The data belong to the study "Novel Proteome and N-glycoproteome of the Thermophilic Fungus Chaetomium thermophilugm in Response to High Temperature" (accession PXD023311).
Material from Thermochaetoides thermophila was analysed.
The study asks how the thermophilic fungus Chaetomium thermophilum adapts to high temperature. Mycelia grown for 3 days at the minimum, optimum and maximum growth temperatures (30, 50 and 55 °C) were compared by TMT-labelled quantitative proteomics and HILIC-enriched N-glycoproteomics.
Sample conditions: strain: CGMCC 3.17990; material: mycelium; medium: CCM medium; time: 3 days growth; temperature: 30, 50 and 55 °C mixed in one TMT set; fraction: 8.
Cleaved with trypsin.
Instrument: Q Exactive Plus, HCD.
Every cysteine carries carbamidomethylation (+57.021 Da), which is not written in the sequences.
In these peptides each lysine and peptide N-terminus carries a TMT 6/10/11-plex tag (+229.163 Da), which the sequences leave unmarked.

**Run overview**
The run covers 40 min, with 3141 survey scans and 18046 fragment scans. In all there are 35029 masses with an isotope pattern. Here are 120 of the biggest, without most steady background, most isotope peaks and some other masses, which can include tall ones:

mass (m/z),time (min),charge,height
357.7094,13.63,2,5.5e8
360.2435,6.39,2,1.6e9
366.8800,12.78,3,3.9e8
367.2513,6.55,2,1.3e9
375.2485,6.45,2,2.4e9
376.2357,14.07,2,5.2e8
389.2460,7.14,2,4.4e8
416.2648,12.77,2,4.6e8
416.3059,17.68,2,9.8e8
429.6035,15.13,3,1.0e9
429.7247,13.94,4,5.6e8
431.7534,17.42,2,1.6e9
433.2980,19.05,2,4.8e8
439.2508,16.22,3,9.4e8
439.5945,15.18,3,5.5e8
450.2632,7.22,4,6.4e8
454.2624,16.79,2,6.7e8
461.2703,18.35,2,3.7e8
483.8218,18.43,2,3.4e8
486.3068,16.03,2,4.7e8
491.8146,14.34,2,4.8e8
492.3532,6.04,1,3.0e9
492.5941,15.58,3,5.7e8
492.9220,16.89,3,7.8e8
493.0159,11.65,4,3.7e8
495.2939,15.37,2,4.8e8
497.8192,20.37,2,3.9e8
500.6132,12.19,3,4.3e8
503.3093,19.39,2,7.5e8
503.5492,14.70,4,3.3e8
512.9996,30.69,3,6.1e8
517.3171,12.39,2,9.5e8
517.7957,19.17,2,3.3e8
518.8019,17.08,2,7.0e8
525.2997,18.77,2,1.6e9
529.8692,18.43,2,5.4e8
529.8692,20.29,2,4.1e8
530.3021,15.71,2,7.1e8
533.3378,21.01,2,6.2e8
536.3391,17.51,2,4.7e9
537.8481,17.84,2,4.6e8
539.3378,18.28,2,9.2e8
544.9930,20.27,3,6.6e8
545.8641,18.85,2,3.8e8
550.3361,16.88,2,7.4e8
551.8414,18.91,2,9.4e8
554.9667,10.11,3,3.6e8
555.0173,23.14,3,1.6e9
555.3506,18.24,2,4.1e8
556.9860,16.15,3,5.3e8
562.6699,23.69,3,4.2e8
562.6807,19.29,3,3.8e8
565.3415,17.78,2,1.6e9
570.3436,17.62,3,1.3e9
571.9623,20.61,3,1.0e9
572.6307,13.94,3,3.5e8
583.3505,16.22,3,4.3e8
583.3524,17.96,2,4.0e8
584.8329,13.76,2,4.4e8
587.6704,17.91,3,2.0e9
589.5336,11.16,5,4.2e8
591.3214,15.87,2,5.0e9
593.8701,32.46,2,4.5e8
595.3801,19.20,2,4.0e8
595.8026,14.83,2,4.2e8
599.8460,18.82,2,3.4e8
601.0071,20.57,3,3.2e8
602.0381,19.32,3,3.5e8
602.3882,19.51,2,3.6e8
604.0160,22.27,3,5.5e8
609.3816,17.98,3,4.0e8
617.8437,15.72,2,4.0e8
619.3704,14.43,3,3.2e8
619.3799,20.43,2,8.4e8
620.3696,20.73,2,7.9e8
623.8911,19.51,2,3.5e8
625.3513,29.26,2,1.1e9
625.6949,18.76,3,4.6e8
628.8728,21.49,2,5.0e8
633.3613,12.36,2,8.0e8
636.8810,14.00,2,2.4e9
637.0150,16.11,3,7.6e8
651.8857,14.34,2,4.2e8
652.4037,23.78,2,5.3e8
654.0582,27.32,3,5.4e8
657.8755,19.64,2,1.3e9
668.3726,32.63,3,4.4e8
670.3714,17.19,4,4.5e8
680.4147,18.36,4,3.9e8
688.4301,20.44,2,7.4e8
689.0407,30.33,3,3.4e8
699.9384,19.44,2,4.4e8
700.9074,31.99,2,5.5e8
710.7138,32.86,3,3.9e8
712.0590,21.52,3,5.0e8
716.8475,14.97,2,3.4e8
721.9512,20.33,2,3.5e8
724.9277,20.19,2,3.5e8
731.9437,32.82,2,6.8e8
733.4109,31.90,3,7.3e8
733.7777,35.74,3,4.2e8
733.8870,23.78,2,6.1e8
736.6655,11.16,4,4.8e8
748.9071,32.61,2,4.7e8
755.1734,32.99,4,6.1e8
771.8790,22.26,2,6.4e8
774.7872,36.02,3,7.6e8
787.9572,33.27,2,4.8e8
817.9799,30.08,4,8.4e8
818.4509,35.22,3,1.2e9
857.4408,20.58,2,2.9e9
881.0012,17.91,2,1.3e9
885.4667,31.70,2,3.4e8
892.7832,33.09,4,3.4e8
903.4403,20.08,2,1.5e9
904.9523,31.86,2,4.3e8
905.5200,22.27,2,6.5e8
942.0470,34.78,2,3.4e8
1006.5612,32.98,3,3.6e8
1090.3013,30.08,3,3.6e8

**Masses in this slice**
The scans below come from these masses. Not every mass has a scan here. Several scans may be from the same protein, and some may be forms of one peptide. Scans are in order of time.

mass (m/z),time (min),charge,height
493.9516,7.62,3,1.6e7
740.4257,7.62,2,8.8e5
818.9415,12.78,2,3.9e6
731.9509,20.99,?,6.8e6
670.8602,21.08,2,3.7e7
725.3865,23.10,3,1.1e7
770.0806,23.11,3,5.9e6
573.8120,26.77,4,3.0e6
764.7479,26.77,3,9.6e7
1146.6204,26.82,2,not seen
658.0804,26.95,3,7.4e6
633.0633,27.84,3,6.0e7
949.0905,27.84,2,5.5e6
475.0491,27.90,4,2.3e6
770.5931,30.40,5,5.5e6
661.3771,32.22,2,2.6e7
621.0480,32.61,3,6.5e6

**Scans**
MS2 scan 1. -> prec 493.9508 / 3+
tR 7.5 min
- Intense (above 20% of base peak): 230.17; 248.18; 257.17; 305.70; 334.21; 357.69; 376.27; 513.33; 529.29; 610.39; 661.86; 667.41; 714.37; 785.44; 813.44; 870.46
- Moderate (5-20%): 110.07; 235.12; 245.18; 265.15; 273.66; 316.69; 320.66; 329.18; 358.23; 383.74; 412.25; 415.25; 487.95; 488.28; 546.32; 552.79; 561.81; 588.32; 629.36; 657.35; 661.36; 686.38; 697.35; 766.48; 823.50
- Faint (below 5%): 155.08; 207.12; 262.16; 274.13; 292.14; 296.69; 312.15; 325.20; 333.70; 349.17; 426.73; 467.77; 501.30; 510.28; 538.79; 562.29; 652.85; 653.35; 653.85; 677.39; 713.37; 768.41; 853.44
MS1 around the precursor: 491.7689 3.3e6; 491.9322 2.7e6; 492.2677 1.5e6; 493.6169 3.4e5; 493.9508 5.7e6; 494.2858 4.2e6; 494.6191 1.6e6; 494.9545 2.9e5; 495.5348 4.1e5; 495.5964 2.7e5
Peak assignments: 714.37 = b5, 667.41 = y4, 376.27 = y1, 334.21 = y4^2+, 513.33 = y2, 257.17 = y2^2+, 610.39 = y3, 870.46 = b7, 305.70 = y3^2+, 813.44 = b6, 785.44 = a6, 529.29 = b3, 230.17 = intact tag, 657.35 = b4, 488.28 = precursor-NH3^3+, 487.95 = precursor-H2O^3+, 358.23 = b1, 697.35 = b5-NH3, 823.50 = y6, 766.48 = y5, 110.07 = imm(H), 383.74 = y5^2+, 629.36 = a4, 415.25 = b2, 412.25 = y6^2+, 235.12 = int PH, 552.79 = b9^2+, 686.38 = a5, 292.14 = int GPH, 853.44 = b7-NH3, 155.08 = int GP, 207.12 = int PH-CO, 467.77 = y7-NH3^2+, 501.30 = a3
Proposed sequence: QGNQGVGPHK
Posterior probability: 0.99
Protein: Fe2OG dioxygenase domain-containing protein (CTHT_0058300, G0SCS9, Chaetomium thermophilum)

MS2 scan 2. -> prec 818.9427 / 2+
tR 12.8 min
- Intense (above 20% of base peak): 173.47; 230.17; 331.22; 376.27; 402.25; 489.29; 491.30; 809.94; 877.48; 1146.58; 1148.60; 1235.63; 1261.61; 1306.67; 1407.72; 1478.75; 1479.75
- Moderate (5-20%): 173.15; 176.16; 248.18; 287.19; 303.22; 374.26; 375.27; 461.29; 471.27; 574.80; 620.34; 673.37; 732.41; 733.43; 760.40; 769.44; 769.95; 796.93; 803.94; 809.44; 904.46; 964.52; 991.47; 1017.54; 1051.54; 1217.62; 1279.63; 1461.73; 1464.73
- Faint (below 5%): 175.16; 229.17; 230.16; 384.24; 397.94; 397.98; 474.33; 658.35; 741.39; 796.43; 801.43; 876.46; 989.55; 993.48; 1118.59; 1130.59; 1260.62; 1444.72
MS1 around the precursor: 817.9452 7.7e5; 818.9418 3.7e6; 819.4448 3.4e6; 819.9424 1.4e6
Peak assignments: 1148.60 = y9, 376.27 = y1, 489.29 = b3, 230.17 = intact tag, 1261.61 = b11, 809.94 = precursor-H2O^2+, 402.25 = b2, 1306.67 = y11, 1235.63 = y10, 331.22 = b1, 491.30 = y2, 1146.58 = b10, 877.48 = y6, 620.34 = y3, 904.46 = b8, 964.52 = y7, 461.29 = a3, 374.26 = a2, 1051.54 = y8, 303.22 = a1, 760.40 = b6, 733.43 = y4, 1017.54 = b9, 732.41 = a6, 673.37 = b5, 471.27 = b3-H2O, 574.80 = y9^2+, 1217.62 = y10-H2O, 1130.59 = y9-H2O, 384.24 = b2-H2O, 989.55 = a9, 876.46 = a8, 1118.59 = a10
Proposed sequence: TASPSSGSLEDK
Posterior probability: 0.99
Protein: Cyclin-like domain-containing protein (CTHT_0069020, G0SH78, Chaetomium thermophilum)

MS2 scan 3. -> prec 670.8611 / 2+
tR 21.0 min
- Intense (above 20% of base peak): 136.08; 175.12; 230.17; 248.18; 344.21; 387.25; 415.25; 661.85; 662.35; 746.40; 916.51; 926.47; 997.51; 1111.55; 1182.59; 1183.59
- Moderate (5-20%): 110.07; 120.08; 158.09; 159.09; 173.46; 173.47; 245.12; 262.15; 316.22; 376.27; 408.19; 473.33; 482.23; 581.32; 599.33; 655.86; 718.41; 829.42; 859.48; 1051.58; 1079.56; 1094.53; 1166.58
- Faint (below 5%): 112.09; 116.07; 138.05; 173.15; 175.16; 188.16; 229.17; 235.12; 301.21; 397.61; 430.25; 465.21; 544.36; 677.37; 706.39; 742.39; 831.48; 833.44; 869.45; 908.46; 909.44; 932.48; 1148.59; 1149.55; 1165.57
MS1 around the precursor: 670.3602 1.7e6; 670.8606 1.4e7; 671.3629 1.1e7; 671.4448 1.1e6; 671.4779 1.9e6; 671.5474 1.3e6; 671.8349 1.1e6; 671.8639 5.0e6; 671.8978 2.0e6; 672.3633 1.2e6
Peak assignments: 926.47 = y8, 230.17 = intact tag, 344.21 = b1, 415.25 = b2, 997.51 = y9, 746.40 = b5, 916.51 = b7, 662.35 = precursor-NH3^2+, 136.08 = imm(Y), 175.12 = y1, 387.25 = a2, 661.85 = precursor-H2O^2+, 245.12 = y2-NH3, 859.48 = b6, 120.08 = imm(F), 1079.56 = b8, 718.41 = a5, 599.33 = b4, 316.22 = a1, 158.09 = y1-NH3, 1051.58 = a8, 829.42 = y7, 408.19 = y3-NH3, 581.32 = b4-H2O, 482.23 = y4, 262.15 = y2, 831.48 = a6, 465.21 = y4-NH3, 112.09 = imm(R-NH3), 908.46 = y8-H2O, 909.44 = y8-NH3, 742.39 = y6, 1148.59 = b9-H2O
Proposed sequence: NAPSFLGYSR
Posterior probability: 0.99
Protein: Fe2OG dioxygenase domain-containing protein (CTHT_0058300, G0SCS9, Chaetomium thermophilum)

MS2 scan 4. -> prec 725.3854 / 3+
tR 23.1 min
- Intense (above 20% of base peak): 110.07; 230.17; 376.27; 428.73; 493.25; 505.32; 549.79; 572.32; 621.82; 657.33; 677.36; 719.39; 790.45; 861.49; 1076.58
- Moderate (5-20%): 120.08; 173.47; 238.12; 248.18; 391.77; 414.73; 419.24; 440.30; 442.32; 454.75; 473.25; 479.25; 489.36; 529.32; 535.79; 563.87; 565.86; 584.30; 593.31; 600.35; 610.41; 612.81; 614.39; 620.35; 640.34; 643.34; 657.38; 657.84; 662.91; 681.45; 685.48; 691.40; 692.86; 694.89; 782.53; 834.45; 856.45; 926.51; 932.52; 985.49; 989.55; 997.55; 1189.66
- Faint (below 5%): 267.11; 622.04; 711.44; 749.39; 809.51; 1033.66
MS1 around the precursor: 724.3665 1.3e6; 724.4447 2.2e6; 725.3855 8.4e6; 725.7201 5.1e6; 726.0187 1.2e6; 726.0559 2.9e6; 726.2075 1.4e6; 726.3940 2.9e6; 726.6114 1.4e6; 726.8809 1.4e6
Peak assignments: 493.25 = b7^2+, 719.39 = b5, 677.36 = y4, 428.73 = b6^2+, 110.07 = imm(H), 1076.58 = y9, 790.45 = y5, 572.32 = b4, 505.32 = y2, 861.49 = y6, 376.27 = y1, 621.82 = b10^2+, 230.17 = intact tag, 549.79 = b8^2+, 692.86 = b12^2+, 620.35 = y3, 989.55 = y8, 612.81 = b10-H2O^2+, 593.31 = b9^2+, 1189.66 = y10, 584.30 = b9-H2O^2+, 932.52 = y7, 856.45 = b6, 473.25 = b3, 120.08 = imm(F), 691.40 = a5, 985.49 = b7, 267.11 = int HE, 749.39 = b13^2+
Proposed sequence: DGAVFHEISGAAIGDEK
Posterior probability: 0.99
Protein: Endo-1,3(4)-beta-glucanase-like protein (CTHT_0047340, G0S9V7, Chaetomium thermophilum)

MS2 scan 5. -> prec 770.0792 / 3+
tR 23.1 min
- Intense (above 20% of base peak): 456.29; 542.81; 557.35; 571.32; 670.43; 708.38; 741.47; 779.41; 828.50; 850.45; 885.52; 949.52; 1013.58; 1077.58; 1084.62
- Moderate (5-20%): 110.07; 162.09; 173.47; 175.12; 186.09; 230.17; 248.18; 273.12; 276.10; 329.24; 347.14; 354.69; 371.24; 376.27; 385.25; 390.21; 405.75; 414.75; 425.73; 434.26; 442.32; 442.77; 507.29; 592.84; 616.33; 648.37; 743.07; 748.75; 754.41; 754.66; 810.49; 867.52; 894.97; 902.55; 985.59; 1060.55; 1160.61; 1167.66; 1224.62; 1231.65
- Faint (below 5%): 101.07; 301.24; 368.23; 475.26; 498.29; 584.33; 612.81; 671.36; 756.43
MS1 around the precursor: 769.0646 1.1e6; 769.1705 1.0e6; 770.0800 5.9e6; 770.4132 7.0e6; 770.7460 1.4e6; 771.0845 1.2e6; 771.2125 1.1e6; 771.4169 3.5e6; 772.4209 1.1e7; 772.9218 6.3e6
Peak assignments: 850.45 = y8, 741.47 = b5, 456.29 = y4, 670.43 = b4, 949.52 = y9, 1013.58 = b8, 779.41 = y7, 557.35 = b3, 828.50 = b6, 1084.62 = b9, 1077.58 = y10, 708.38 = y6, 885.52 = b7, 571.32 = y5, 1160.61 = y11-CH4SO, 1231.65 = b10, 230.17 = intact tag, 748.75 = precursor-CH4SO^3+, 385.25 = y3, 175.12 = y1, 1060.55 = y10-NH3, 354.69 = y6^2+, 273.12 = int SGQ, 329.24 = b1, 110.07 = imm(H), 276.10 = int M[Oxidation]Q, 985.59 = a8, 1167.66 = b10-CH4SO, 867.52 = b7-H2O, 810.49 = b6-H2O, 1224.62 = y11, 186.09 = int GQ, 442.32 = b2, 390.21 = y7^2+, 347.14 = int QAM[Oxidation], 425.73 = y8^2+, 101.07 = imm(Q), 475.26 = y9^2+, 368.23 = y3-NH3, 612.81 = y11^2+, 301.24 = a1
Proposed sequence: VLDLASGQAM[Oxidation]QVAAHDAPIR
Posterior probability: 0.99
Protein: mRNA export factor GLE2 (GLE2, G0SEA3, Chaetomium thermophilum)

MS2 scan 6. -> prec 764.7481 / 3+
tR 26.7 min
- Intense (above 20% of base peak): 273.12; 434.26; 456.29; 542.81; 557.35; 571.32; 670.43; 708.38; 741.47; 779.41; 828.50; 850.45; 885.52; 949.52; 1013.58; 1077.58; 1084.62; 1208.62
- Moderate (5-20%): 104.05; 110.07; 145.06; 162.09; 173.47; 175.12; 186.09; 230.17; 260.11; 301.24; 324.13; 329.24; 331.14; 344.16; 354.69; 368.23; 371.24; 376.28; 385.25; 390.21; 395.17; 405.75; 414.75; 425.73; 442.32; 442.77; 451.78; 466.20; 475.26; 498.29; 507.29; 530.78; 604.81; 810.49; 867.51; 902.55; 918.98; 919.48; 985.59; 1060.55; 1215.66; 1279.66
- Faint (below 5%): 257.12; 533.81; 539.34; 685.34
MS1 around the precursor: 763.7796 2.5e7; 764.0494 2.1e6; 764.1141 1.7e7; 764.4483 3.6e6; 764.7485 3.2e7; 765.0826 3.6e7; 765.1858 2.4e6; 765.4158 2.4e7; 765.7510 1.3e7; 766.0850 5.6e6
Compared with scan 5, this peptide measures about 15.99 Da lighter. Recurring here: that scan's y6^2+, y7, y7^2+, y8, y8^2+, y9, y9^2+ and y10. Moved by the same mass, divided by the ion's charge: scan 5's b10 to 1215.66, y11 to 1208.62, y11^2+ to 604.81.
Peak assignments: 741.47 = b5, 850.45 = y8, 456.29 = y4, 670.43 = b4, 949.52 = y9, 557.35 = b3, 779.41 = y7, 828.50 = b6, 1084.62 = b9, 1077.58 = y10, 708.38 = y6, 1013.58 = b8, 571.32 = y5, 885.52 = b7, 273.12 = int SGQ, 1208.62 = y11, 354.69 = y6^2+, 385.25 = y3, 175.12 = y1, 186.09 = int GQ, 1060.55 = y10-NH3, 1215.66 = b10, 230.17 = intact tag, 104.05 = imm(M), 329.24 = b1, 1279.66 = y12, 260.11 = int MQ, 110.07 = imm(H), 145.06 = int SG, 442.32 = b2, 425.73 = y8^2+, 530.78 = y10-NH3^2+, 867.51 = b7-H2O, 919.48 = b16^2+ isotope, 344.16 = int ASGQ, 985.59 = a8, 331.14 = int QAM, 395.17 = int AAHD, 475.26 = y9^2+, 604.81 = y11^2+, 810.49 = b6-H2O, 390.21 = y7^2+, 918.98 = b16^2+, 301.24 = a1, 368.23 = y3-NH3, 324.13 = int AHD, 257.12 = int GQA, 539.34 = b3-H2O
Proposed sequence: VLDLASGQAMQVAAHDAPIR
Posterior probability: 0.99
Protein: mRNA export factor GLE2 (GLE2, G0SEA3, Chaetomium thermophilum)

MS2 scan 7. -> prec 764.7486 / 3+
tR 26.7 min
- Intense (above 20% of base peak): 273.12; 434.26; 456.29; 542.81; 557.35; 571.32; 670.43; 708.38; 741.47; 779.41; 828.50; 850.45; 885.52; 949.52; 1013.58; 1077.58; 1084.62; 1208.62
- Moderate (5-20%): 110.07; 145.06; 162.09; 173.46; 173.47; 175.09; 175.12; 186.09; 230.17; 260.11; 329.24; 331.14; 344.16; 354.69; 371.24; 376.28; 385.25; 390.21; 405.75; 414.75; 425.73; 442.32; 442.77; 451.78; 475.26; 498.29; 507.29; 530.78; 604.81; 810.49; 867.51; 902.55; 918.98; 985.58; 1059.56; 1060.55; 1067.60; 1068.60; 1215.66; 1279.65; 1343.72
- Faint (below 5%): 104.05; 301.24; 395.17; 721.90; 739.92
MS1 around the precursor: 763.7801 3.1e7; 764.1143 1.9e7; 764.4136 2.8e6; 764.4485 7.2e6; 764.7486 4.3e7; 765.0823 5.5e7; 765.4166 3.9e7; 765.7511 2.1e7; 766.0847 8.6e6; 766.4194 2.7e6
The same precursor as scan 6 and at about the same time. Recurring here: that scan's y8, y8^2+, y9, y9^2+, y10, y11, y11^2+ and y12.
Peak assignments: 741.47 = b5, 850.45 = y8, 456.29 = y4, 949.52 = y9, 1077.58 = y10, 670.43 = b4, 1084.62 = b9, 779.41 = y7, 1013.58 = b8, 557.35 = b3, 828.50 = b6, 708.38 = y6, 1208.62 = y11, 885.52 = b7, 571.32 = y5, 273.12 = int SGQ, 1215.66 = b10, 354.69 = y6^2+, 1279.65 = y12, 1060.55 = y10-NH3, 175.12 = y1, 230.17 = intact tag, 385.25 = y3, 260.11 = int MQ, 425.73 = y8^2+, 985.58 = a8, 186.09 = int GQ, 329.24 = b1, 1343.72 = b11, 442.32 = b2, 145.06 = int SG, 867.51 = b7-H2O, 918.98 = b16^2+, 110.07 = imm(H), 530.78 = y10-NH3^2+, 344.16 = int ASGQ, 390.21 = y7^2+, 604.81 = y11^2+, 331.14 = int QAM, 810.49 = b6-H2O, 475.26 = y9^2+, 1059.56 = b19^2+, 104.05 = imm(M), 395.17 = int AAHD, 301.24 = a1
Proposed sequence: VLDLASGQAMQVAAHDAPIR
Posterior probability: 0.99
Protein: mRNA export factor GLE2 (GLE2, G0SEA3, Chaetomium thermophilum)

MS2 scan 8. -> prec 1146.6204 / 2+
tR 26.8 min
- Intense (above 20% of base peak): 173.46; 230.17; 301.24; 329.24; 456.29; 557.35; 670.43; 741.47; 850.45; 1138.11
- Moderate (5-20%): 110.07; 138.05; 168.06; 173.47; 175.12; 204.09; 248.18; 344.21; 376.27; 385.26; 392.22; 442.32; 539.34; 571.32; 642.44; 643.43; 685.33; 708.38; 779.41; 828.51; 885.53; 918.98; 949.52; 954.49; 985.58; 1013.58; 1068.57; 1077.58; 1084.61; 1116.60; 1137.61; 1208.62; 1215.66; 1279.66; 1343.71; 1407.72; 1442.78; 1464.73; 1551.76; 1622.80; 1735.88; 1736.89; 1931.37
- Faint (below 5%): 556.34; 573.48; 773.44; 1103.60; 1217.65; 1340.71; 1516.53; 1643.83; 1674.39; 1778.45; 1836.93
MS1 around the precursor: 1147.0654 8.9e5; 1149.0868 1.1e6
The same neutral mass as scan 7, at another charge and at about the same time. Shared peaks include scan 7's y5, y6, y7, y8, y9, y10, y11 and y12.
Peak assignments: 557.35 = b3, 456.29 = y4, 230.17 = intact tag, 329.24 = b1, 670.43 = b4, 741.47 = b5, 1138.11 = precursor-NH3^2+, 301.24 = a1, 850.45 = y8, 1464.73 = y14, 1622.80 = y16, 1551.76 = y15, 828.51 = b6, 442.32 = b2, 1279.66 = y12, 1736.89 = y17 isotope, 175.12 = y1, 708.38 = y6, 1013.58 = b8, 1137.61 = precursor-H2O^2+, 1735.88 = y17, 385.26 = y3, 1084.61 = b9, 1343.71 = b11, 571.32 = y5, 918.98 = b16^2+, 1208.62 = y11, 1442.78 = b12, 1077.58 = y10, 949.52 = y9, 885.53 = b7, 1215.66 = b10, 110.07 = imm(H), 985.58 = a8, 1407.72 = y13, 642.44 = a4, 779.41 = y7, 539.34 = b3-H2O, 954.49 = b17^2+, 1836.93 = b16
Proposed sequence: VLDLASGQAMQVAAHDAPIR
Posterior probability: 0.99
Protein: mRNA export factor GLE2 (GLE2, G0SEA3, Chaetomium thermophilum)

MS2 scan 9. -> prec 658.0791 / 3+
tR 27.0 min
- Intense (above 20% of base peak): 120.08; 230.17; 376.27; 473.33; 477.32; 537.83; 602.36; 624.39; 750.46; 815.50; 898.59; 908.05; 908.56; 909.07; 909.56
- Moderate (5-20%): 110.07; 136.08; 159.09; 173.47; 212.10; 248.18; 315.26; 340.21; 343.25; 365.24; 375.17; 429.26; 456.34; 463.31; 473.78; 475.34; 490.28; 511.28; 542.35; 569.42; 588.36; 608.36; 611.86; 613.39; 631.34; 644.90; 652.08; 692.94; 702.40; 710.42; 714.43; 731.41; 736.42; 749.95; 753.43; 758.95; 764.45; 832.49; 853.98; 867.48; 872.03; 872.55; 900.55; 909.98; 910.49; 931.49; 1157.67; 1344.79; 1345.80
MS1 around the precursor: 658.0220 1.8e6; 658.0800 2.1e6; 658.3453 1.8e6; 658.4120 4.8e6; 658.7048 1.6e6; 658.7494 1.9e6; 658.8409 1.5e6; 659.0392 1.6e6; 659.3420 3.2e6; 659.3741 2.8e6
Peak assignments: 473.33 = y2, 750.46 = b9^2+, 230.17 = intact tag, 376.27 = y1, 537.83 = y5^2+, 815.50 = y10^2+, 343.25 = b1, 456.34 = b2, 758.95 = y9^2+, 315.26 = a1, 569.42 = b3, 702.40 = y8^2+, 749.95 = y9-H2O^2+, 588.36 = y3, 692.94 = b8^2+, 652.08 = precursor-H2O^3+
Proposed sequence: ILLTLDEKDPK
Posterior probability: 0.99
Protein: 40S ribosomal protein s9-like protein (CTHT_0011770, G0S0Z4, Chaetomium thermophilum)

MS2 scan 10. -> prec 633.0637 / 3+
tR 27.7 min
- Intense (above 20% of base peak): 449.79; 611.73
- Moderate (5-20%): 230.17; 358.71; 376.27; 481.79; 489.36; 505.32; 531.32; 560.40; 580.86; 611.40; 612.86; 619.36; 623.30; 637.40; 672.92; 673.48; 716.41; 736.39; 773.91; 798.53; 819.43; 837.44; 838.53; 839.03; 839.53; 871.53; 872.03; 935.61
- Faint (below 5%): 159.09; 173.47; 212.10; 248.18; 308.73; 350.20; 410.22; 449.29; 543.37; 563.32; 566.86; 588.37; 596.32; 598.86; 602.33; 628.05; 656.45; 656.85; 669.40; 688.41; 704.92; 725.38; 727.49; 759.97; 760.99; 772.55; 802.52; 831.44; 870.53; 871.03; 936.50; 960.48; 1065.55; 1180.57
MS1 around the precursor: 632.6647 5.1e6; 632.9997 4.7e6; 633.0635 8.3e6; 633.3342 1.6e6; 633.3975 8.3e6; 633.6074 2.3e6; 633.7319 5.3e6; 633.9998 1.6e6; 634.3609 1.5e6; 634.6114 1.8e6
Peak assignments: 611.73 = precursor-CH4SO^3+, 376.27 = y1, 673.48 = y4, 560.40 = y3, 935.61 = y6, 481.79 = b4^2+, 230.17 = intact tag, 489.36 = y2, 612.86 = b6^2+, 563.32 = b5^2+, 669.40 = b7^2+, 772.55 = y5, 704.92 = b8^2+, 543.37 = y3-NH3, 656.45 = y4-NH3, 760.99 = y9^2+
Proposed sequence: M[Oxidation]KLDYVLALK
Posterior probability: 0.99
Protein: 40S ribosomal protein s9-like protein (CTHT_0011770, G0S0Z4, Chaetomium thermophilum)

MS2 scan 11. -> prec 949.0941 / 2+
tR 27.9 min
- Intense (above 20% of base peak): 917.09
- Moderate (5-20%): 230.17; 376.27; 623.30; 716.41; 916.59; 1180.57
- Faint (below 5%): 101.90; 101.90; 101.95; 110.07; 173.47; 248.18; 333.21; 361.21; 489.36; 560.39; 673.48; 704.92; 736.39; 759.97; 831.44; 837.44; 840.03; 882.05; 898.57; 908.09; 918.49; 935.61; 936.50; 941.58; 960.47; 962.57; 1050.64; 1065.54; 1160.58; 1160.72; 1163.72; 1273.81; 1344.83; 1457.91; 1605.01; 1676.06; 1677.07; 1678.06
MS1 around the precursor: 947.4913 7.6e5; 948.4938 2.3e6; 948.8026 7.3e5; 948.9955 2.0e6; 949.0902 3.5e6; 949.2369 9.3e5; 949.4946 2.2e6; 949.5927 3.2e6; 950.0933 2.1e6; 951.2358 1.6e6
Same neutral mass as scan 10, in a different charge state and at about the same time. Recurring here: that scan's b8^2+, y1, y2, y3, y4 and y6.
Peak assignments: 917.09 = precursor-CH4SO^2+, 230.17 = intact tag, 376.27 = y1, 898.57 = b4-CH4SO, 935.61 = y6, 489.36 = y2, 560.39 = y3, 673.48 = y4, 1344.83 = b8-CH4SO, 1050.64 = y7, 1457.91 = b9-CH4SO, 1163.72 = y8, 962.57 = b4, 704.92 = b8^2+
Proposed sequence: M[Oxidation]KLDYVLALK
Posterior probability: 0.90
Protein: 40S ribosomal protein s9-like protein (CTHT_0011770, G0S0Z4, Chaetomium thermophilum)
Likely interfering peptide: MFDITVEDPNEK/2 at m/z 948.49, with 623.30 = b3, 716.41 = y4, 736.39 = b4, 831.44 = y5, 837.44 = b5, 936.50 = b6, 1065.54 = b7, 1180.57 = b8

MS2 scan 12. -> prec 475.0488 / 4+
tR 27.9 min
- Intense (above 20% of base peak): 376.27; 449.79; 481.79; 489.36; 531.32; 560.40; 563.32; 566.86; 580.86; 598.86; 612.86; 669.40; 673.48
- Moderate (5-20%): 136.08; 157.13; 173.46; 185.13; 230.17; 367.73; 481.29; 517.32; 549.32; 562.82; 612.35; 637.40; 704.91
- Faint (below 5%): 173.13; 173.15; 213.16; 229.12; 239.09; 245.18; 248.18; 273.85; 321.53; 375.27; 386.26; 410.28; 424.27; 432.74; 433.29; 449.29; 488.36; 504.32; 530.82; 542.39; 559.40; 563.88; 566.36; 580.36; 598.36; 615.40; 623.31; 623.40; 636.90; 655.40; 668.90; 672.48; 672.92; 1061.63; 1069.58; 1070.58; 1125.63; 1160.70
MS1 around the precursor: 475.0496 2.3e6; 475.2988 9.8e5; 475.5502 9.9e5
Same neutral mass as scan 10, at another charge and at about the same time. Recurring here: that scan's b5^2+, b6^2+, b7^2+, b8^2+, y1, y2, y3 and y4.
Peak assignments: 481.79 = b4^2+, 376.27 = y1, 563.32 = b5^2+, 612.86 = b6^2+, 560.40 = y3, 489.36 = y2, 669.40 = b7^2+, 673.48 = y4, 136.08 = imm(Y), 230.17 = intact tag, 157.13 = int LA-CO, 704.91 = b8^2+, 367.73 = b2^2+, 185.13 = int LA, 245.18 = y2^2+, 424.27 = b3^2+, 1125.63 = b5, 1061.63 = b5-CH4SO, 229.12 = int LD, 1160.70 = b6-CH4SO, 213.16 = int VL, 542.39 = y3-H2O
Proposed sequence: M[Oxidation]KLDYVLALK
Posterior probability: 0.99
Protein: 40S ribosomal protein s9-like protein (CTHT_0011770, G0S0Z4, Chaetomium thermophilum)

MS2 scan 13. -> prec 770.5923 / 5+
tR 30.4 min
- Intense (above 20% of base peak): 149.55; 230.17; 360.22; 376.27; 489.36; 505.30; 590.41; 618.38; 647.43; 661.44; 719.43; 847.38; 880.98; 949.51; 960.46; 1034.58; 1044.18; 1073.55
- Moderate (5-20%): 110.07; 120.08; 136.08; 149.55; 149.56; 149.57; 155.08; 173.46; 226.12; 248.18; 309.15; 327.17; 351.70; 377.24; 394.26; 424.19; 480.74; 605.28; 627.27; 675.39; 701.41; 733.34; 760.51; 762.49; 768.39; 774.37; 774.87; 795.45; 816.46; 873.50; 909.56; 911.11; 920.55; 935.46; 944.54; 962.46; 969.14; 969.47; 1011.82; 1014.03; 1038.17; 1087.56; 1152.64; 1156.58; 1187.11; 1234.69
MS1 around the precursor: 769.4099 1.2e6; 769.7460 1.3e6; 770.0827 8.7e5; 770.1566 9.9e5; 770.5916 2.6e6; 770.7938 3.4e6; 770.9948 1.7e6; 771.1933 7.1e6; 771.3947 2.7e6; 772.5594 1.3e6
Peak assignments: none
Proposed sequence: unidentified
A peptide near this m/z would explain some peaks: DEMQNIITVNCLGTLK/3 at m/z 769.75, with 376.27 = y1, 489.36 = y2, 590.41 = y3, 605.28 = b3, 647.43 = y4, 733.34 = b4, 760.51 = y5, 847.38 = b5, 920.55 = y6, 960.46 = b6, 1034.58 = y7, 1073.55 = b7

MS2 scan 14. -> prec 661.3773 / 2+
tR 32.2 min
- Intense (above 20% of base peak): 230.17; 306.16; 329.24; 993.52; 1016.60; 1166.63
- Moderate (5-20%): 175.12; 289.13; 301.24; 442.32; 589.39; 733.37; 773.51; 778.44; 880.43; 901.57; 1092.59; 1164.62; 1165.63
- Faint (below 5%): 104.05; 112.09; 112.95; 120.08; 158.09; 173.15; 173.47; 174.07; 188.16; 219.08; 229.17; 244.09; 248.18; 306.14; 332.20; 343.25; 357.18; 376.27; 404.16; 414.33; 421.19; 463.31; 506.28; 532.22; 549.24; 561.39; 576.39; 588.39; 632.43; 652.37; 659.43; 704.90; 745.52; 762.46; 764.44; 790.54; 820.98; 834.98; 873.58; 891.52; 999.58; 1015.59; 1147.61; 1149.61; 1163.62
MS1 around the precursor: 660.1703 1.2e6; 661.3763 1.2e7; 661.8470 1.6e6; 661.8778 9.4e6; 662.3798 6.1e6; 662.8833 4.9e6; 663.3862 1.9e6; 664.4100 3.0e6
Peak assignments: 306.16 = y2, 1016.60 = b7, 329.24 = b1, 230.17 = intact tag, 993.52 = y8, 442.32 = b2, 589.39 = b3, 773.51 = b5, 301.24 = a1, 175.12 = y1, 880.43 = y7, 901.57 = b6, 289.13 = y2-NH3, 733.37 = y6, 158.09 = y1-NH3, 561.39 = a3, 244.09 = int QD, 104.05 = imm(M), 652.37 = precursor-H2O^2+, 404.16 = y3-NH3, 357.18 = int LQD, 549.24 = y4, 414.33 = a2, 421.19 = y3, 332.20 = int LFA, 999.58 = b7-NH3, 120.08 = imm(F), 745.52 = a5, 532.22 = y4-NH3, 112.09 = imm(R-NH3), 873.58 = a6
Proposed sequence: VLFALQDMR
Posterior probability: 0.99
Protein: N(6)-L-threonylcarbamoyladenine synthase (CTHT_0059790, G0SEV0, Chaetomium thermophilum)

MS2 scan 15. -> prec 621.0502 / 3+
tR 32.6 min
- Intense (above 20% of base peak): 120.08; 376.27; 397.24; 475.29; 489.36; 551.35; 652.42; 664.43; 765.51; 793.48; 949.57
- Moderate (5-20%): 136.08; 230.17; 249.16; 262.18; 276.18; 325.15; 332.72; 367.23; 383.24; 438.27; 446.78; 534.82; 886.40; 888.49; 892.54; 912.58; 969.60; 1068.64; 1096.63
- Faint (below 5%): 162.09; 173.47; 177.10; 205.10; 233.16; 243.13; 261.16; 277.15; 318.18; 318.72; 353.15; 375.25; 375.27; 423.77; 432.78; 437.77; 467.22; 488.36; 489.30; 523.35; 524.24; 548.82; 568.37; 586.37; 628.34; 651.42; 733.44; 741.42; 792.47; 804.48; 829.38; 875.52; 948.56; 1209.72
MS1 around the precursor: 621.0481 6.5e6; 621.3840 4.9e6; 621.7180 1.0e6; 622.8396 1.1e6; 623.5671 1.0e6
Peak assignments: 652.42 = y3, 489.36 = y2, 376.27 = y1, 475.29 = b7^2+, 949.57 = b7, 793.48 = b5, 397.24 = b5^2+, 551.35 = b3, 120.08 = imm(F), 765.51 = y4, 664.43 = b4, 438.27 = b2, 1096.63 = b8, 332.72 = b4^2+, 136.08 = imm(Y), 969.60 = y6, 446.78 = b6^2+, 892.54 = b6, 230.17 = intact tag, 249.16 = int LY-CO, 1068.64 = a8, 276.18 = b3^2+, 912.58 = y5, 367.23 = b1, 233.16 = int FL-CO, 1209.72 = b9, 548.82 = b8^2+, 243.13 = int LE, 177.10 = int GF-CO, 277.15 = int LY, 437.77 = b6-H2O^2+, 261.16 = int FL, 318.18 = int GFL, 205.10 = int GF, 523.35 = a3
Proposed sequence: HALLEVGFLYLK
Posterior probability: 0.99
Protein: Fe2OG dioxygenase domain-containing protein (CTHT_0058300, G0SCS9, Chaetomium thermophilum)
Likely interfering peptide: LAATFAAVGGAYDFTR/3 at m/z 620.67, with 586.37 = b4, 733.44 = b5, 804.48 = b6, 829.38 = y7, 875.52 = b7, 886.40 = y8

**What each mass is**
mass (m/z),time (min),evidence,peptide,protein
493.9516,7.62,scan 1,QGNQGVGPHK,Fe2OG dioxygenase domain-containing protein (G0SCS9)
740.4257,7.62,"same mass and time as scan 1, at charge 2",QGNQGVGPHK,Fe2OG dioxygenase domain-containing protein (G0SCS9)
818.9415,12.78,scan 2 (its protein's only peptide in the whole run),TASPSSGSLEDK,Cyclin-like domain-containing protein (G0SH78) (rests on one peptide)
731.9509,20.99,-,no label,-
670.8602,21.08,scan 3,NAPSFLGYSR,Fe2OG dioxygenase domain-containing protein (G0SCS9)
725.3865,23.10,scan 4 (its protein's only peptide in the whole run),DGAVFHEISGAAIGDEK,"Endo-1,3(4)-beta-glucanase-like protein (G0S9V7) (rests on one peptide)"
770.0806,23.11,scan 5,VLDLASGQAM[Oxidation]QVAAHDAPIR,GLE2
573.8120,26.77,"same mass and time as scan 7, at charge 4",VLDLASGQAMQVAAHDAPIR,GLE2
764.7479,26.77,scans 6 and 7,VLDLASGQAMQVAAHDAPIR,GLE2
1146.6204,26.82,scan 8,VLDLASGQAMQVAAHDAPIR,GLE2
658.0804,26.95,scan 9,ILLTLDEKDPK,40S ribosomal protein s9-like protein (G0S0Z4)
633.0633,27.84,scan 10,M[Oxidation]KLDYVLALK,40S ribosomal protein s9-like protein (G0S0Z4)
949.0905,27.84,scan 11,M[Oxidation]KLDYVLALK,40S ribosomal protein s9-like protein (G0S0Z4)
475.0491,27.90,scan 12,M[Oxidation]KLDYVLALK,40S ribosomal protein s9-like protein (G0S0Z4)
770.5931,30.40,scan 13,no label,-
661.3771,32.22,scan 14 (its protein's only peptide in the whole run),VLFALQDMR,N(6)-L-threonylcarbamoyladenine synthase (G0SEV0) (rests on one peptide)
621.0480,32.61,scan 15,HALLEVGFLYLK,Fe2OG dioxygenase domain-containing protein (G0SCS9)

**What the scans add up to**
- Scans 1, 3 and 15: 3 peptides of Fe2OG dioxygenase domain-containing protein (CTHT_0058300, G0SCS9, Chaetomium thermophilum). These scans cover residues 29-40, 74-83 and 195-204 of its 390 residues.
- Scans 9, 10, 11 and 12: 2 peptides of 40S ribosomal protein s9-like protein (CTHT_0011770, G0S0Z4, Chaetomium thermophilum). These scans cover residues 56-66 and 89-98 of its 190 residues.